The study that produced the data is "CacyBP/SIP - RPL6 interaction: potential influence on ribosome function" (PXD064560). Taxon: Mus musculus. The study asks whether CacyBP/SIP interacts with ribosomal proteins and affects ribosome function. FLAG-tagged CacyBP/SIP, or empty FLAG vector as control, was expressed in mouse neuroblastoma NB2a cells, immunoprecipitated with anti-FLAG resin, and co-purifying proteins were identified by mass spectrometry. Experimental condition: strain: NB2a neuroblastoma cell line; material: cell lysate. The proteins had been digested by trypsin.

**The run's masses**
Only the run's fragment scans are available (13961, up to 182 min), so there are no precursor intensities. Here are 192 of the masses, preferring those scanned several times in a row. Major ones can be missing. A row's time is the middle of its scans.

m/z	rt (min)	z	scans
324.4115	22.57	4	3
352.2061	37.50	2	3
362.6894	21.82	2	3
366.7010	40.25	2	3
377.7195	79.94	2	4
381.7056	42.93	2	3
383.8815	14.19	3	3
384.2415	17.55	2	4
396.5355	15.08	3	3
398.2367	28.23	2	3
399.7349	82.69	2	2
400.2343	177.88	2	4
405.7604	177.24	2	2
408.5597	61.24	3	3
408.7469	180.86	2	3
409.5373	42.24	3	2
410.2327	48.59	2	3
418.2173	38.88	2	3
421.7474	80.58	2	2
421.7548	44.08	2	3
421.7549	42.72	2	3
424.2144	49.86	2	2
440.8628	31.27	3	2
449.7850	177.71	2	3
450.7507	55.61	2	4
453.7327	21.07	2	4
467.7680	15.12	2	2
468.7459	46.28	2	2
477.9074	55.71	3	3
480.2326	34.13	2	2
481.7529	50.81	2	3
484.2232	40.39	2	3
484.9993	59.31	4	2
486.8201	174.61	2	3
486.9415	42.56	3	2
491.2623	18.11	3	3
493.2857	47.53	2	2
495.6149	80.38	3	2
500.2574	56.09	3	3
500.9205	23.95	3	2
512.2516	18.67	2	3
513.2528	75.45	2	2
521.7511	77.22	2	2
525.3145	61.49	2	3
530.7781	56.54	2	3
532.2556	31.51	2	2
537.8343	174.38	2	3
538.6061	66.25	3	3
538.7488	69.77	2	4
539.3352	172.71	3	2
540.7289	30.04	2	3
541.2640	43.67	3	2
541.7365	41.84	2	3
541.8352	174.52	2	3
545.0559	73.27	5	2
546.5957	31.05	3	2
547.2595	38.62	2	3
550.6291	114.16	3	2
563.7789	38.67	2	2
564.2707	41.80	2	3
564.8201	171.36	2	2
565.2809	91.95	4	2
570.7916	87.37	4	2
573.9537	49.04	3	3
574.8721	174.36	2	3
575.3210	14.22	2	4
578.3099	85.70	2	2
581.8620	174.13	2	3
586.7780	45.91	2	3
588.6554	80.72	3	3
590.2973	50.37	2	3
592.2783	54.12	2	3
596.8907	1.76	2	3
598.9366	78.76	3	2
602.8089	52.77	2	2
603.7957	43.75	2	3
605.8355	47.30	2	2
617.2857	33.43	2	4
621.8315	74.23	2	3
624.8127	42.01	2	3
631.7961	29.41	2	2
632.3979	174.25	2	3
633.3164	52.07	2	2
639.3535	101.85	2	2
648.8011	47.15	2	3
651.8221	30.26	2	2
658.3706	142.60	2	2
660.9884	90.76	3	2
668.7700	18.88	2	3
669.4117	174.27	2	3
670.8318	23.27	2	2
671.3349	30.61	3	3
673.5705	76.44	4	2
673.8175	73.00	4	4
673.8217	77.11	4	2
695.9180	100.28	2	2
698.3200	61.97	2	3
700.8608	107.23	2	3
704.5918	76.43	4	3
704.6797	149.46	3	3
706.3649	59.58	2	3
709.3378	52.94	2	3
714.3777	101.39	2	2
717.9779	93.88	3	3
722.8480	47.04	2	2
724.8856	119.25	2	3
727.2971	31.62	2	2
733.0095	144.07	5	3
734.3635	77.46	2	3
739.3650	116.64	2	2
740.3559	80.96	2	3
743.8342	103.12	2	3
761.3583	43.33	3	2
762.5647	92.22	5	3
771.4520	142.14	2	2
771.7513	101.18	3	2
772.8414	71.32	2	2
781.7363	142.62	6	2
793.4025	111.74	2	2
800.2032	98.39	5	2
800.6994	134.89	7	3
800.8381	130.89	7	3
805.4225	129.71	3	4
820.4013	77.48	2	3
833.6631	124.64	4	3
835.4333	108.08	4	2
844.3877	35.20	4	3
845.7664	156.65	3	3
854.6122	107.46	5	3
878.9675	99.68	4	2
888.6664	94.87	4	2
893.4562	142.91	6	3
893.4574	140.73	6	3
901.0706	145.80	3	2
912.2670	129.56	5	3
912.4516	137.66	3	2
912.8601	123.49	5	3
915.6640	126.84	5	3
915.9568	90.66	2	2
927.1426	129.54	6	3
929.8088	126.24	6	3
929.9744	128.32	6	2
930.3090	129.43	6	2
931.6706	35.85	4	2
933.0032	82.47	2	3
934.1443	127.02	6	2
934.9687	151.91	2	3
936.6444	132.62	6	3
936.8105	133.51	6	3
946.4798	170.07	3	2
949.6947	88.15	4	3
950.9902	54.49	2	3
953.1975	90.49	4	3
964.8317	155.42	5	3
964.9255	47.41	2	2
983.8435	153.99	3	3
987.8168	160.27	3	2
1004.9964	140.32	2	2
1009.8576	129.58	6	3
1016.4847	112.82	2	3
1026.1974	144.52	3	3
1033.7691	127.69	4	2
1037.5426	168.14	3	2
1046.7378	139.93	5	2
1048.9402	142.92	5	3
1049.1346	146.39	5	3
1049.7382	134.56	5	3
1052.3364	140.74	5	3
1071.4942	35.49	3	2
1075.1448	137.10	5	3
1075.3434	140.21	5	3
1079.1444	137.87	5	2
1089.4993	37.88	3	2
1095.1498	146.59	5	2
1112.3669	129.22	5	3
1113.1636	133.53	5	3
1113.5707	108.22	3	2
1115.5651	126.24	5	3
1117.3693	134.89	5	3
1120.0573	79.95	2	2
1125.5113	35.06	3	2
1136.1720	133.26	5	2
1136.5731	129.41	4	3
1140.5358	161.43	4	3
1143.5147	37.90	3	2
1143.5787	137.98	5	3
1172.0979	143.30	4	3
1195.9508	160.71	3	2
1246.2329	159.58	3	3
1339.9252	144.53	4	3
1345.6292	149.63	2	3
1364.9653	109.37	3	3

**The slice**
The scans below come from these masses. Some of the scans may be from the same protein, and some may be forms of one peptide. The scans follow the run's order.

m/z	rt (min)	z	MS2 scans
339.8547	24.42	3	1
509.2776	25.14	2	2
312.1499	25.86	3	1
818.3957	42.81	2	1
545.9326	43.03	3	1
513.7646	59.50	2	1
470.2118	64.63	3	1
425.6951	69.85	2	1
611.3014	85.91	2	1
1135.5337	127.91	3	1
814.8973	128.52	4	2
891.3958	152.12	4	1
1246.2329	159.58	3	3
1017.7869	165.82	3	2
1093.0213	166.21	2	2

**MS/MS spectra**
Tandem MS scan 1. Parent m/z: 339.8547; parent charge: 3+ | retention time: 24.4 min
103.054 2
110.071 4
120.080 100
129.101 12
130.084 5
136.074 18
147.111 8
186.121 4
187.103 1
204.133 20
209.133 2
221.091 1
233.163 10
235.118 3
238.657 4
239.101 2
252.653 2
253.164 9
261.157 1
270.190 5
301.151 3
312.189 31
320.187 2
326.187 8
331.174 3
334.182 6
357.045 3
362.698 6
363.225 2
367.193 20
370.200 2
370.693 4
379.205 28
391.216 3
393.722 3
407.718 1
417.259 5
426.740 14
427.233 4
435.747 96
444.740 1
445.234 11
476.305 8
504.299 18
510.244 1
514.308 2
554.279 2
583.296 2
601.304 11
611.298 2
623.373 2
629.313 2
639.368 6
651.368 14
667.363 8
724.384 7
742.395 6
Annotation: 147.11 (y1 +K); 204.13 (y2 +G); 367.19 (y3 +Y); 601.30 (y5 +PH); 301.15 (y5^2); 379.21 (y6^2 +R); 435.75 (y7^2 +L); 261.16 (b2 +FL); 417.26 (b3 +R); 209.13 (b3^2); 514.31 (b4 +P); 651.37 (b5 +H); 326.19 (b5^2); 407.72 (b6^2 +Y); 129.10 (y1-18); 130.08 (y1-17); 186.12 (y2-18); 187.10 (y2-17); 370.69 (y6-17^2); 427.23 (y7-17^2); 233.16 (a2); 623.37 (a5); 334.18 (p-17^3); 221.09 (internal-YG); 235.12 (internal-PH); 270.19 (internal-LR); 391.22 (internal-RPH); 504.30 (internal-LRPH); 554.28 (internal-RPHY); 110.07 (imm H); 120.08 (imm F); 136.07 (imm Y)
Possible peptides:
- FLRPHYGK (99%)

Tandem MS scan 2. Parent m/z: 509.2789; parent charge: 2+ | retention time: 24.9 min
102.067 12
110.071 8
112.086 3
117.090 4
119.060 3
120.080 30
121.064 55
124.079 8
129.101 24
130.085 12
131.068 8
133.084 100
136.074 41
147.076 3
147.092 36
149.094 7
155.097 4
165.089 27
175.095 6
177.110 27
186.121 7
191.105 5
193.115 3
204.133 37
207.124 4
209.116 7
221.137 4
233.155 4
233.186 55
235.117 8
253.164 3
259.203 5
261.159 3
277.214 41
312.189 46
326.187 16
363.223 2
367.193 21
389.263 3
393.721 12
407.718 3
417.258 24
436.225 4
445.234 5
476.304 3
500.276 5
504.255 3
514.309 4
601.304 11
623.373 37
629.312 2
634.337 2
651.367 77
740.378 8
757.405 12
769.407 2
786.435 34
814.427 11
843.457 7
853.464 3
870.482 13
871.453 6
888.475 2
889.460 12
The same neutral mass as scan 1, in a different charge state and at about the same time. The peaks in common include that scan's b3, b4, b5, b5^2, b6^2, y2, y3 and y5.
Annotation: 204.13 (y2 +GK); 367.19 (y3 +Y); 504.26 (y4 +H); 601.30 (y5 +P); 757.41 (y6 +R); 870.48 (y7 +L); 261.16 (b2 +FL); 417.26 (b3 +R); 514.31 (b4 +P); 651.37 (b5 +H); 326.19 (b5^2); 814.43 (b6 +Y); 407.72 (b6^2); 871.45 (b7 +G); 436.23 (b7^2); 129.10 (y1-18); 130.09 (y1-17); 186.12 (y2-18); 740.38 (y6-17); 853.46 (y7-17); 634.34 (b5-17); 389.26 (a3); 623.37 (a5); 786.44 (a6); 843.46 (a7); 500.28 (p-18^2); 110.07 (imm H); 112.09 (imm R-17); 120.08 (imm F); 136.07 (imm Y)
Possible peptides:
- FLRPHYGK (99%)

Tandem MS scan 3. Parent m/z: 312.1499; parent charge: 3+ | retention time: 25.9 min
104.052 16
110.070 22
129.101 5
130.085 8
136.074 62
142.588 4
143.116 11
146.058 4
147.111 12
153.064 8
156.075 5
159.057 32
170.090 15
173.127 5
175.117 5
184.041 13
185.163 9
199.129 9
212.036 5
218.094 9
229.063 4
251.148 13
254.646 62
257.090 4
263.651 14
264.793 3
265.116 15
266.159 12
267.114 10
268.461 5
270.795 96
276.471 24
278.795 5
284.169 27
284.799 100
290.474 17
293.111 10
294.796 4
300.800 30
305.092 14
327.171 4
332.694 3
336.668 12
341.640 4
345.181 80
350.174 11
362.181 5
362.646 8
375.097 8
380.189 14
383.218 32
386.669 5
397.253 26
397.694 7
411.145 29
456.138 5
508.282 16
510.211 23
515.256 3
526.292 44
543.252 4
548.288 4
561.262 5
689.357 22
Annotation: 147.11 (y1 +K); 284.17 (y2 +H); 142.59 (y2^2); 397.25 (y3 +L); 199.13 (y3^2); 526.29 (y4 +E); 263.65 (y4^2); 689.36 (y5 +Y); 345.18 (y5^2); 129.10 (y1-18); 130.09 (y1-17); 266.16 (y2-18); 508.28 (y4-18); 254.65 (y4-18^2); 336.67 (y5-17^2); 229.06 (b2-17); 218.09 (a2); 251.15 (internal-LH); 265.12 (internal-YE-28); 293.11 (internal-YE); 362.18 (internal-ELH-18); 380.19 (internal-ELH); 543.25 (internal-YELH); 104.05 (imm M); 110.07 (imm H); 136.07 (imm Y)
Possible peptides:
- NMYELHK (99%)

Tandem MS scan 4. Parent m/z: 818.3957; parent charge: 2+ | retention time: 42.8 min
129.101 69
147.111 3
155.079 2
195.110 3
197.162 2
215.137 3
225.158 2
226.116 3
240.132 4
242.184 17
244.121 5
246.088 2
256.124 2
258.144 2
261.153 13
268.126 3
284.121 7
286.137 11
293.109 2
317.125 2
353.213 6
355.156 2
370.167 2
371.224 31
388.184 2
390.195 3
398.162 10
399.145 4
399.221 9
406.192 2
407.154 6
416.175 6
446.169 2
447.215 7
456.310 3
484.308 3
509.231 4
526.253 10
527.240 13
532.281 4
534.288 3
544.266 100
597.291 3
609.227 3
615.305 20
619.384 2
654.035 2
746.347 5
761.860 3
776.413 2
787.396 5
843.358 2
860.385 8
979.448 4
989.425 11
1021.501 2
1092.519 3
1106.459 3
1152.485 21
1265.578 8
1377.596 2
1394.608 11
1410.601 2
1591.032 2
Annotation: 147.11 (y1 +K); 261.15 (y2 +N); 390.20 (y3 +E); 447.22 (y4 +G); 544.27 (y5 +P); 615.31 (y6 +A); 746.35 (y7 +M); 860.39 (y8 +N); 989.43 (y9 +E); 1152.49 (y10 +Y); 1265.58 (y11 +I); 1394.61 (y12 +E); 761.86 (y13^2 +K); 242.18 (b2 +LK); 371.22 (b3 +E); 484.31 (b4 +I); 776.41 (b6 +YE); 1021.50 (b8 +NM); 1092.52 (b9 +A); 129.10 (y1-18); 526.25 (y5-18); 527.24 (y5-17); 597.29 (y6-18); 843.36 (y8-17); 1377.60 (y12-17); 225.16 (b2-17); 353.21 (b3-18); 456.31 (a4); 155.08 (internal-PG); 226.12 (internal-APG); 240.13 (internal-KE-18); 246.09 (internal-NM); 258.14 (internal-KE); 284.12 (internal-PGE); 293.11 (internal-YE); 317.13 (internal-NMA); 355.16 (internal-APGE); 388.18 (internal-EIY-18); 398.16 (internal-PGEN); 406.19 (internal-EIY); 407.15 (internal-YEN); 446.17 (internal-ENMA); 534.29 (internal-KEIY)
Possible peptides:
- LKEIYENMAPGENK (99%)

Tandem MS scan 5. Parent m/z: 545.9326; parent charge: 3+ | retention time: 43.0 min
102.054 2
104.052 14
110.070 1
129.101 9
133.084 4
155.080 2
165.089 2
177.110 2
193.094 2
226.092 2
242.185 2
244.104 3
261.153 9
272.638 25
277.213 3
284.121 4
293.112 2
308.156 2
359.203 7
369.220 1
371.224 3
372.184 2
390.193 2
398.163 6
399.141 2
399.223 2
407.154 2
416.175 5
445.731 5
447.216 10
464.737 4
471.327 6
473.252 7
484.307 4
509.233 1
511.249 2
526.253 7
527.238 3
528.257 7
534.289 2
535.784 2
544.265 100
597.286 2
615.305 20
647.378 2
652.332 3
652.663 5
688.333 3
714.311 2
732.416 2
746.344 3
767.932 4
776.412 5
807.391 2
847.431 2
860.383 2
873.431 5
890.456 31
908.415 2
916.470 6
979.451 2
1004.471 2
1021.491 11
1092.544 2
The same neutral mass as scan 4, at another charge and at about the same time. The peaks in common include that scan's b9, y2, y3, y4, y5, y6, y7 and y8.
Annotation: 261.15 (y2 +NK); 390.19 (y3 +E); 447.22 (y4 +G); 544.27 (y5 +P); 272.64 (y5^2); 615.31 (y6 +A); 308.16 (y6^2); 746.34 (y7 +M); 860.38 (y8 +N); 242.19 (b2 +LK); 371.22 (b3 +E); 484.31 (b4 +I); 647.38 (b5 +Y); 776.41 (b6 +E); 890.46 (b7 +N); 445.73 (b7^2); 1021.49 (b8 +M); 511.25 (b8^2); 1092.54 (b9 +A); 688.33 (b12^2 +PGE); 129.10 (y1-18); 372.18 (y3-18); 526.25 (y5-18); 527.24 (y5-17); 597.29 (y6-18); 177.11 (b3-18^2); 873.43 (b7-17); 1004.47 (b8-17); 155.08 (internal-PG); 284.12 (internal-PGE); 293.11 (internal-YE); 398.16 (internal-PGEN); 407.15 (internal-YEN); 534.29 (internal-KEIY); 102.05 (imm E); 104.05 (imm M)
Possible peptides:
- LKEIYENMAPGENK (99%)

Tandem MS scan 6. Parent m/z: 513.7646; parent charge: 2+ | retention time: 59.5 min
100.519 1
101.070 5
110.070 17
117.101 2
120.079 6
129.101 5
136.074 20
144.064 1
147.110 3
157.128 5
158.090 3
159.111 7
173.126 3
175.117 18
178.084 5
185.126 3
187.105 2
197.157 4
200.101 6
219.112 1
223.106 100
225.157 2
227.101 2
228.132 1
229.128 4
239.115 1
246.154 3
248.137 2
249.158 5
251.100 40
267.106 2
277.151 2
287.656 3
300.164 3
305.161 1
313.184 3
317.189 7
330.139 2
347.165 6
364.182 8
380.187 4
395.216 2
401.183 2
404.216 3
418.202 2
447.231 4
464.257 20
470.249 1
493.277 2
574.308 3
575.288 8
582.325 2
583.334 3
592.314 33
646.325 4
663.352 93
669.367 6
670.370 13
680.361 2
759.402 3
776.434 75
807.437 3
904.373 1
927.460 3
Annotation: 175.12 (y1 +R); 246.15 (y2 +A); 317.19 (y3 +A); 464.26 (y4 +F); 592.31 (y5 +Q); 663.35 (y6 +A); 776.43 (y7 +L); 470.25 (y8^2 +Y); 251.10 (b2 +SY); 364.18 (b3 +L); 158.09 (y1-17); 229.13 (y2-17); 300.16 (y3-17); 447.23 (y4-17); 575.29 (y5-17); 646.33 (y6-17); 759.40 (y7-17); 223.11 (a2); 185.13 (internal-LA); 200.10 (internal-AQ); 219.11 (internal-FA); 249.16 (internal-YL-28); 277.15 (internal-YL); 313.18 (internal-LAQ); 347.17 (internal-AQF); 418.20 (internal-AQFA); 101.07 (imm Q); 120.08 (imm F); 136.07 (imm Y)
Possible peptides:
- SYLAQFAAR (99%)

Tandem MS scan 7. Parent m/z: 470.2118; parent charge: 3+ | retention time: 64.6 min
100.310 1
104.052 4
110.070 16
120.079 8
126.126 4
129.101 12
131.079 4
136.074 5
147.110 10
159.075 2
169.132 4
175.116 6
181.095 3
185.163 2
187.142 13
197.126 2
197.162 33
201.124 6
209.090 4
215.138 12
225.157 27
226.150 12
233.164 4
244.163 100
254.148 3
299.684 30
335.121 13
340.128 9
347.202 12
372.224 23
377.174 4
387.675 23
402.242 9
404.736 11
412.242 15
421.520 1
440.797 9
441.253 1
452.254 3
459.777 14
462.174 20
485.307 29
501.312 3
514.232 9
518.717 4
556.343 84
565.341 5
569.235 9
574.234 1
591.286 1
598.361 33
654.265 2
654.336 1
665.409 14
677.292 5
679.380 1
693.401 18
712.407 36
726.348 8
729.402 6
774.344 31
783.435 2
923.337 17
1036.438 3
Annotation: 175.12 (y1 +R); 377.17 (y3 +SD); 514.23 (y4 +H); 677.29 (y5 +Y); 774.34 (y6 +P); 387.68 (y6^2); 923.34 (y7 +C[+45.9877]); 462.17 (y7^2); 1036.44 (y8 +L); 518.72 (y8^2); 569.24 (y9^2 +T); 159.08 (b2 +GT); 254.15 (b3-18); 131.08 (a2); 244.16 (a3); 110.07 (imm H); 136.07 (imm Y)
Possible peptides:
- GTLTLC[+45.9877]PYHSDR (99%)

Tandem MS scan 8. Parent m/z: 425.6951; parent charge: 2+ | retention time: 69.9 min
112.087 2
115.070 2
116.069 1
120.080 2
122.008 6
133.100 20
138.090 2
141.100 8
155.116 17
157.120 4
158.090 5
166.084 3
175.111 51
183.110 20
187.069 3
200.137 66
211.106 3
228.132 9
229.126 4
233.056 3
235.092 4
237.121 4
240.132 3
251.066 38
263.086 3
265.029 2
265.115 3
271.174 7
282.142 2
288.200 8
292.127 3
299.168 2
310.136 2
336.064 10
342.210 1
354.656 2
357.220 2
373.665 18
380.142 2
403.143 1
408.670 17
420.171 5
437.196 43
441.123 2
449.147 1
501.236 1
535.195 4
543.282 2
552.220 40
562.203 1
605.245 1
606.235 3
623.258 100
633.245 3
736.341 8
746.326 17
Annotation: 288.20 (y2 +LR); 437.20 (y3 +C[+45.9877]); 552.22 (y4 +D); 623.26 (y5 +A); 736.34 (y6 +L); 228.13 (b2 +NL); 299.17 (b3 +A); 158.09 (y1-17); 420.17 (y3-17); 535.20 (y4-17); 605.25 (y5-18); 606.24 (y5-17); 211.11 (b2-17); 282.14 (b3-17); 200.14 (a2); 271.17 (a3); 187.07 (internal-AD); 235.09 (internal-C[+45.9877]L-28); 263.09 (internal-C[+45.9877]L); 265.03 (internal-DC[+45.9877]); 336.06 (internal-ADC[+45.9877]); 449.15 (internal-LADC[+45.9877]); 112.09 (imm R-17)
Possible peptides:
- NLADC[+45.9877]LR (98%)

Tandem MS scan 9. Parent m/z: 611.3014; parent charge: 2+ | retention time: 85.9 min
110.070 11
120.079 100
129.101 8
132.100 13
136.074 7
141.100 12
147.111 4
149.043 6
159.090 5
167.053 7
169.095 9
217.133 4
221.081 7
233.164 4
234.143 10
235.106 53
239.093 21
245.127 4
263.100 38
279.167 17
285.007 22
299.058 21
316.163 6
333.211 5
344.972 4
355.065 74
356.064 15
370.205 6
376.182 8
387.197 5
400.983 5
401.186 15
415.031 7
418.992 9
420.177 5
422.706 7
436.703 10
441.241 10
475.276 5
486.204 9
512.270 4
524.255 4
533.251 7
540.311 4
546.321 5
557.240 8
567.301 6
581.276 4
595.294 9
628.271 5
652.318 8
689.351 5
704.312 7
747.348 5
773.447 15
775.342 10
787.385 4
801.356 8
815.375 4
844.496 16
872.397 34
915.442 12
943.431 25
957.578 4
Annotation: 132.10 (y1 +L); 279.17 (y2 +F); 169.10 (b2 +AP); 316.16 (b3 +F); 387.20 (b4 +A); 595.29 (b6 +AH); 652.32 (b7 +G); 815.38 (b8 +Y); 872.40 (b9 +G); 436.70 (b9^2); 943.43 (b10 +A); 141.10 (a2); 567.30 (a6); 787.39 (a8); 915.44 (a10); 524.26 (internal-PFAAH); 581.28 (internal-PFAAHG); 110.07 (imm H); 120.08 (imm F); 136.07 (imm Y)
Possible peptides:
- APFAAHGYGAFL (99%)

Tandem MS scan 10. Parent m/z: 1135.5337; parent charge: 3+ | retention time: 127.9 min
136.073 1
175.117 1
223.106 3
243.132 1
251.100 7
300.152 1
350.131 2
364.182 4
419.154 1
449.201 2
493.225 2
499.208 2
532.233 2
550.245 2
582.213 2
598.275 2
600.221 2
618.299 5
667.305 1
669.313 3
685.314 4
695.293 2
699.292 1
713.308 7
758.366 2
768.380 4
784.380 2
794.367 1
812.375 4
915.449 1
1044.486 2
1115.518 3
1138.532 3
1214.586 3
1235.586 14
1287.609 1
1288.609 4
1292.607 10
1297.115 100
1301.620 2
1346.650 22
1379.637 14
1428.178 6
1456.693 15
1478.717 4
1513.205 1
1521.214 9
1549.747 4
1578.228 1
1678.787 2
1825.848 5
Annotation: 175.12 (y1 +R); 758.37 (y6); 1138.53 (y10); 1235.59 (y11 +P); 618.30 (y11^2); 1292.61 (y12 +G); 1379.64 (y13 +S); 1478.72 (y14 +V); 1549.75 (y15 +A); 1678.79 (y16 +E); 1825.85 (y17 +F); 1297.12 (y25^2); 1346.65 (y26^2 +V); 1428.18 (y27^2 +Y); 1456.69 (y28^2 +G); 1521.21 (y29^2 +E); 251.10 (b2 +SY); 364.18 (b3 +I); 493.23 (b4 +E); 550.25 (b5 +G); 713.31 (b6 +Y); 812.38 (b7 +V); 1288.61 (y25-17^2); 532.23 (b5-18); 695.29 (b6-18); 794.37 (b7-18); 223.11 (a2); 685.31 (a6); 784.38 (a7); 243.13 (internal-IE); 300.15 (internal-IEG); 350.13 (internal-EGY); 449.20 (internal-EGYV); 499.21 (internal-PSQAD); 598.28 (internal-PSQADV); 136.07 (imm Y)
Possible peptides:
- SYIEGYVPSQADVAVFEAVSGPPPADLC[+45.9877]HALR (99%)

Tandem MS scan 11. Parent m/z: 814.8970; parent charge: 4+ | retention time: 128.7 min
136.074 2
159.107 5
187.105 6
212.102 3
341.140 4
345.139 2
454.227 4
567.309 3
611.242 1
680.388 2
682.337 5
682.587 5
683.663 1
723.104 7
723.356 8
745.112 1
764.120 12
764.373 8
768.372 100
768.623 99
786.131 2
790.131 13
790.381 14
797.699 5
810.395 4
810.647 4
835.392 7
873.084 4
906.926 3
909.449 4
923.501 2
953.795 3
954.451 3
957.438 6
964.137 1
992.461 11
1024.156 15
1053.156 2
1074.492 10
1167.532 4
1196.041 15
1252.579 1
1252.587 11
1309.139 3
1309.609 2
Annotation: 345.14 (y2 +YY); 611.24 (y4 +HE); 906.93 (y15^2); 957.44 (y16^2 +T); 1074.49 (y18^2 +YA); 1167.53 (y19^2 +W); 1196.04 (y20^2 +G); 797.70 (y20^3); 1252.59 (y21^2 +L); 835.39 (y21^3); 1309.14 (y22^2 +I); 873.08 (y22^3); 953.80 (y24^3 +EL); 1024.16 (y26^3 +PN); 768.37 (y26^4); 1053.16 (y27^3 +S); 790.13 (y27^4); 187.11 (b2 +VS); 923.50 (b9); 810.40 (p-18^4); 810.65 (p-17^4); 341.14 (internal-PNE); 454.23 (internal-PNEL); 567.31 (internal-PNELI); 680.39 (internal-PNELIL); 136.07 (imm Y); 768.62 (y26^4 isotope); 790.38 (y27^4 isotope)
Possible peptides:
- VSPNELILGWYATGHDITEHSVLIHEYY (90%)

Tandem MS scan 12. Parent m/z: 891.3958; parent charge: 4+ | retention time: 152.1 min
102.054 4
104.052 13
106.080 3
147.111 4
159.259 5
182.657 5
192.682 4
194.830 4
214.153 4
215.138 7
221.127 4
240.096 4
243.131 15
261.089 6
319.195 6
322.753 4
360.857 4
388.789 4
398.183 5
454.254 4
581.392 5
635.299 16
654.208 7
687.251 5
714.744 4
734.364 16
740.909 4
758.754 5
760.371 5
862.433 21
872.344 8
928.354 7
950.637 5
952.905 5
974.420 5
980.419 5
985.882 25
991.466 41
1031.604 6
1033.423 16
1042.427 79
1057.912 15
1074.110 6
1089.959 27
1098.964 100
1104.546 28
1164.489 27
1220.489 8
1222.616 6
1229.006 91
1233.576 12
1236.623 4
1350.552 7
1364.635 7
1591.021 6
Annotation: 147.11 (y1 +K); 635.30 (y5); 734.36 (y6 +V); 862.43 (y7 +Q); 991.47 (y8 +E); 1104.55 (y9 +I); 1233.58 (y10 +E); 1364.64 (y11 +M); 243.13 (b2 +EI); 985.88 (b17^2); 1042.43 (b18^2 +L); 1098.96 (b19^2 +L); 1164.49 (b20^2 +M); 1229.01 (b21^2 +E); 1033.42 (b18-18^2); 1089.96 (b19-18^2); 1220.49 (b21-17^2); 102.05 (a1); 215.14 (a2); 261.09 (internal-ME); 104.05 (imm M)
Possible peptides:
- EIVPYNMAHNAEHEAC[+45.9877]DLLMEIEQVDMLEK via the M+2 peak (90%)

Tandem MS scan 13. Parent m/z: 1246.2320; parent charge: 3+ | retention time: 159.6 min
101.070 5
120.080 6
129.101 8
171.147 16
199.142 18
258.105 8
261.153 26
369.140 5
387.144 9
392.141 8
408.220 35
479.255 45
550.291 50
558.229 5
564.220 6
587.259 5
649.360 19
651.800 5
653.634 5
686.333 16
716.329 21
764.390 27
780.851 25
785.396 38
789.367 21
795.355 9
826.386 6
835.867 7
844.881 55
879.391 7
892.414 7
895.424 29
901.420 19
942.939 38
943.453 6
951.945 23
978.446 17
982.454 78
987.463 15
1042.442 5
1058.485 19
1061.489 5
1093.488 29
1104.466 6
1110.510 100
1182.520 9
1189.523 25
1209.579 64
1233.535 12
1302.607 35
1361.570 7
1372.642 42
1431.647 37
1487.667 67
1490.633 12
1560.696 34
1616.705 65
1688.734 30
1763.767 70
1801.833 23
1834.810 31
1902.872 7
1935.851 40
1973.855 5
Annotation: 261.15 (y2 +NK); 408.22 (y3 +F); 479.26 (y4 +A); 550.29 (y5 +A); 649.36 (y6 +V); 764.39 (y7 +D); 895.42 (y8 +M); 982.45 (y9 +S); 1110.51 (y10 +Q); 1209.58 (y11 +V); 1372.64 (y12 +Y); 1487.67 (y13 +D); 1616.71 (y14 +E); 1763.77 (y15 +F); 1834.81 (y16 +A); 1935.85 (y17 +T); 199.14 (b2 +VV); 558.23 (b5 +EDD); 686.33 (b6 +K); 785.40 (b7 +V); 943.45 (b9 +GT); 1058.49 (b10 +D); 1189.52 (b11 +M); 1302.61 (b12 +L); 651.80 (b12^2); 1431.65 (b13 +E); 716.33 (b13^2); 1560.70 (b14 +E); 780.85 (b14^2); 1688.73 (b15 +Q); 844.88 (b15^2); 1801.83 (b16 +I); 901.42 (b16^2); 1902.87 (b17 +T); 951.95 (b17^2); 987.46 (b18^2 +A); 129.10 (y1-18); 1093.49 (y10-17); 835.87 (b15-18^2); 892.41 (b16-18^2); 942.94 (b17-18^2); 978.45 (b18-18^2); 171.15 (a2); 258.11 (internal-EQ); 387.14 (internal-EEQ); 392.14 (internal-FED); 101.07 (imm Q); 120.08 (imm F)
Possible peptides:
- VVEDDKVGTDMLEEQITAFEDYVQSMDVAAFNK (99%)

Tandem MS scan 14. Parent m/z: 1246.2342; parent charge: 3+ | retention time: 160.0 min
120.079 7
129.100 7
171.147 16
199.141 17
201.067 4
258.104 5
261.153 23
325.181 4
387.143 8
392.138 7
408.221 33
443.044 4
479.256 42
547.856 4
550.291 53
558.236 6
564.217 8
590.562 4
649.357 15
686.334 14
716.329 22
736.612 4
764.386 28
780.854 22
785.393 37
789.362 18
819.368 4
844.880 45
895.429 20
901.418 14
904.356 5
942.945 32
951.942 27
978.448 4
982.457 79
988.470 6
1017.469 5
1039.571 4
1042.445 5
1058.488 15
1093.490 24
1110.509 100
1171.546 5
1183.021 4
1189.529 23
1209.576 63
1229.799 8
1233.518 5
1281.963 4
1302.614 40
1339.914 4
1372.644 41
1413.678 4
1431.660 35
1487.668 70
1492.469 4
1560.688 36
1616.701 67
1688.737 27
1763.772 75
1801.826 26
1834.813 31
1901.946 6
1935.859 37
The same precursor as scan 13 and at about the same time. The peaks in common include scan 13's y10, y11, y12, y13, y14, y15, y16 and y17.
Annotation: 261.15 (y2 +NK); 408.22 (y3 +F); 479.26 (y4 +A); 550.29 (y5 +A); 649.36 (y6 +V); 325.18 (y6^2); 764.39 (y7 +D); 895.43 (y8 +M); 982.46 (y9 +S); 1110.51 (y10 +Q); 1209.58 (y11 +V); 1372.64 (y12 +Y); 1487.67 (y13 +D); 1616.70 (y14 +E); 1763.77 (y15 +F); 1834.81 (y16 +A); 1935.86 (y17 +T); 199.14 (b2 +VV); 558.24 (b5 +EDD); 686.33 (b6 +K); 785.39 (b7 +V); 1058.49 (b10 +GTD); 1189.53 (b11 +M); 1302.61 (b12 +L); 1431.66 (b13 +E); 716.33 (b13^2); 1560.69 (b14 +E); 780.85 (b14^2); 1688.74 (b15 +Q); 844.88 (b15^2); 1801.83 (b16 +I); 901.42 (b16^2); 951.94 (b17^2 +T); 1183.02 (b21^2); 129.10 (y1-18); 1093.49 (y10-17); 942.95 (b17-18^2); 978.45 (b18-18^2); 171.15 (a2); 258.10 (internal-EQ); 392.14 (internal-FED); 120.08 (imm F)
Possible peptides:
- VVEDDKVGTDMLEEQITAFEDYVQSMDVAAFNK (99%)

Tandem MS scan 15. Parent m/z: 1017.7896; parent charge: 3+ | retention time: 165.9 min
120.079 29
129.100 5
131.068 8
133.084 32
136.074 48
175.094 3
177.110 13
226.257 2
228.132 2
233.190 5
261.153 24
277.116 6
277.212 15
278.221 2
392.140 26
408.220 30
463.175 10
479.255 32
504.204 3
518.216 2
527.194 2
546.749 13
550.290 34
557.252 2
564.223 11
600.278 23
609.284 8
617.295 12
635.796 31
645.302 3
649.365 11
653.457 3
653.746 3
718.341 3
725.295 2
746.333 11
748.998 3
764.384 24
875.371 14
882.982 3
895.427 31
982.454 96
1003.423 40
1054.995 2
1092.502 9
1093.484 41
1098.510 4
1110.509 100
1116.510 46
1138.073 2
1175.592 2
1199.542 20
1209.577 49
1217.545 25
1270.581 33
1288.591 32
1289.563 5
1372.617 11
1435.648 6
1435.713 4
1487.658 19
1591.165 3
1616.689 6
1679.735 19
Compared with scan 13, this peptide measures about 685.33 Da lighter. Recurring here: that scan's y6, y7, y8, y9, y10, y11, y13 and y14. Shifted by that mass: that scan's b11 to 504.20 (b5 here), b13 to 746.33 (b7 here), b14 to 875.37 (b8 here), b15 to 1003.42 (b9 here), b16 to 1116.51 (b10 here).
Annotation: 261.15 (y2 +NK); 408.22 (y3 +F); 479.26 (y4 +A); 550.29 (y5 +A); 649.37 (y6 +V); 764.38 (y7 +D); 895.43 (y8 +M); 982.45 (y9 +S); 1110.51 (y10 +Q); 1209.58 (y11 +V); 1487.66 (y13 +DY); 1616.69 (y14 +E); 504.20 (b5); 617.30 (b6 +L); 746.33 (b7 +E); 875.37 (b8 +E); 1003.42 (b9 +Q); 1116.51 (b10 +I); 1217.55 (b11 +T); 1288.59 (b12 +A); 1435.65 (b13 +F); 1679.74 (b15 +ED); 1092.50 (y10-18); 1093.48 (y10-17); 546.75 (y10-18^2); 1098.51 (b10-18); 1199.54 (b11-18); 1270.58 (b12-18); 129.10 (a2); 228.13 (internal-VQ); 277.12 (internal-FE); 392.14 (internal-FED); 463.18 (internal-AFED); 120.08 (imm F); 136.07 (imm Y)
Possible peptides:
- VGTDMLEEQITAFEDYVQSMDVAAFNK (99%)

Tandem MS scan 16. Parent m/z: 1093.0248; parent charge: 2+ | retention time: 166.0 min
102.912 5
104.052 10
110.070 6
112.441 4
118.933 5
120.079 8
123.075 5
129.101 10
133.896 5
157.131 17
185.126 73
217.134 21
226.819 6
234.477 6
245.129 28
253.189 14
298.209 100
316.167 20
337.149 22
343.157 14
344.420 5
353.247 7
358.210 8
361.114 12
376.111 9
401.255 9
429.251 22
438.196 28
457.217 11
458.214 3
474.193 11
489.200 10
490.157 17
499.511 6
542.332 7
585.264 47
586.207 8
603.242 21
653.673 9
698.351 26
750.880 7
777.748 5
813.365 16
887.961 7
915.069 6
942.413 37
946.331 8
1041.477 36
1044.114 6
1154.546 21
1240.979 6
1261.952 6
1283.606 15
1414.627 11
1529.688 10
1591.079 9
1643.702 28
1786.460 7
Annotation: 337.15 (y3 +SCK); 438.20 (y4 +T); 585.26 (y5 +F); 698.35 (y6 +I); 813.37 (y7 +D); 942.41 (y8 +E); 1041.48 (y9 +V); 1154.55 (y10 +L); 1283.61 (y11 +E); 1414.63 (y12 +M); 1529.69 (y13 +D); 1643.70 (y14 +N); 185.13 (b2 +LA); 298.21 (b3 +L); 429.25 (b4 +M); 542.33 (b5 +L); 129.10 (y1-18); 157.13 (a2); 401.26 (a4); 217.13 (internal-LM-28); 245.13 (internal-LM); 316.17 (internal-ALM); 343.16 (internal-LND); 358.21 (internal-LML); 361.11 (internal-NDM); 376.11 (internal-DME); 474.19 (internal-MLND); 490.16 (internal-NDME); 104.05 (imm M); 120.08 (imm F)
Possible peptides:
- LALMLNDMELVEDIFTSCK (99%)

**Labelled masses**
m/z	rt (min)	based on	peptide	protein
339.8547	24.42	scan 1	FLRPHYGK	Psmd2
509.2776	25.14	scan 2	FLRPHYGK	Psmd2
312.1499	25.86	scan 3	NMYELHK	Eif3f
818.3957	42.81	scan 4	LKEIYENMAPGENK	Psmd2
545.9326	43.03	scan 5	LKEIYENMAPGENK	Psmd2
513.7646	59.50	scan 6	SYLAQFAAR	Eif4g2
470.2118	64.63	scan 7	GTLTLC[+45.9877]PYHSDR	Psmd2
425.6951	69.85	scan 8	NLADC[+45.9877]LR	Psmb2
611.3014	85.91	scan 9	APFAAHGYGAFL	Psmb2
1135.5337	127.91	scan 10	SYIEGYVPSQADVAVFEAVSGPPPADLC[+45.9877]HALR	Eef1b
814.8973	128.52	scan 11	VSPNELILGWYATGHDITEHSVLIHEYY	Eif3f
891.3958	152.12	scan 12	EIVPYNMAHNAEHEAC[+45.9877]DLLMEIEQVDMLEK via the M+2 peak	Psmd2
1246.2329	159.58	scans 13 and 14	VVEDDKVGTDMLEEQITAFEDYVQSMDVAAFNK	Eef1b
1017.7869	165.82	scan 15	VGTDMLEEQITAFEDYVQSMDVAAFNK	Eef1b
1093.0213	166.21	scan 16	LALMLNDMELVEDIFTSCK	Psmd2

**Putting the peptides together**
- Scans 1, 2, 4, 5, 7, 12 and 16: 5 peptides of 26S proteasome non-ATPase regulatory subunit 2 (Psmd2, Q8VDM4). These scans cover residues 98-119, 190-219, 268-286 and 774-785 of its 908 residues.
- Scans 3 and 11: 2 peptides of Eukaryotic translation initiation factor 3 subunit F (Eif3f, Q9DCH4). These scans cover residues 159-165 and 167-194 of its 361 residues.
- Scans 8 and 9: 2 peptides of Proteasome subunit beta type-2 (Psmb2, Q9R1P3). These scans cover residues 87-93 and 127-138 of its 201 residues.
- Scans 10, 13, 14 and 15: 3 peptides of Elongation factor 1-beta (Eef1b, O70251). These scans cover residues 23-54 and 192-224 of its 225 residues.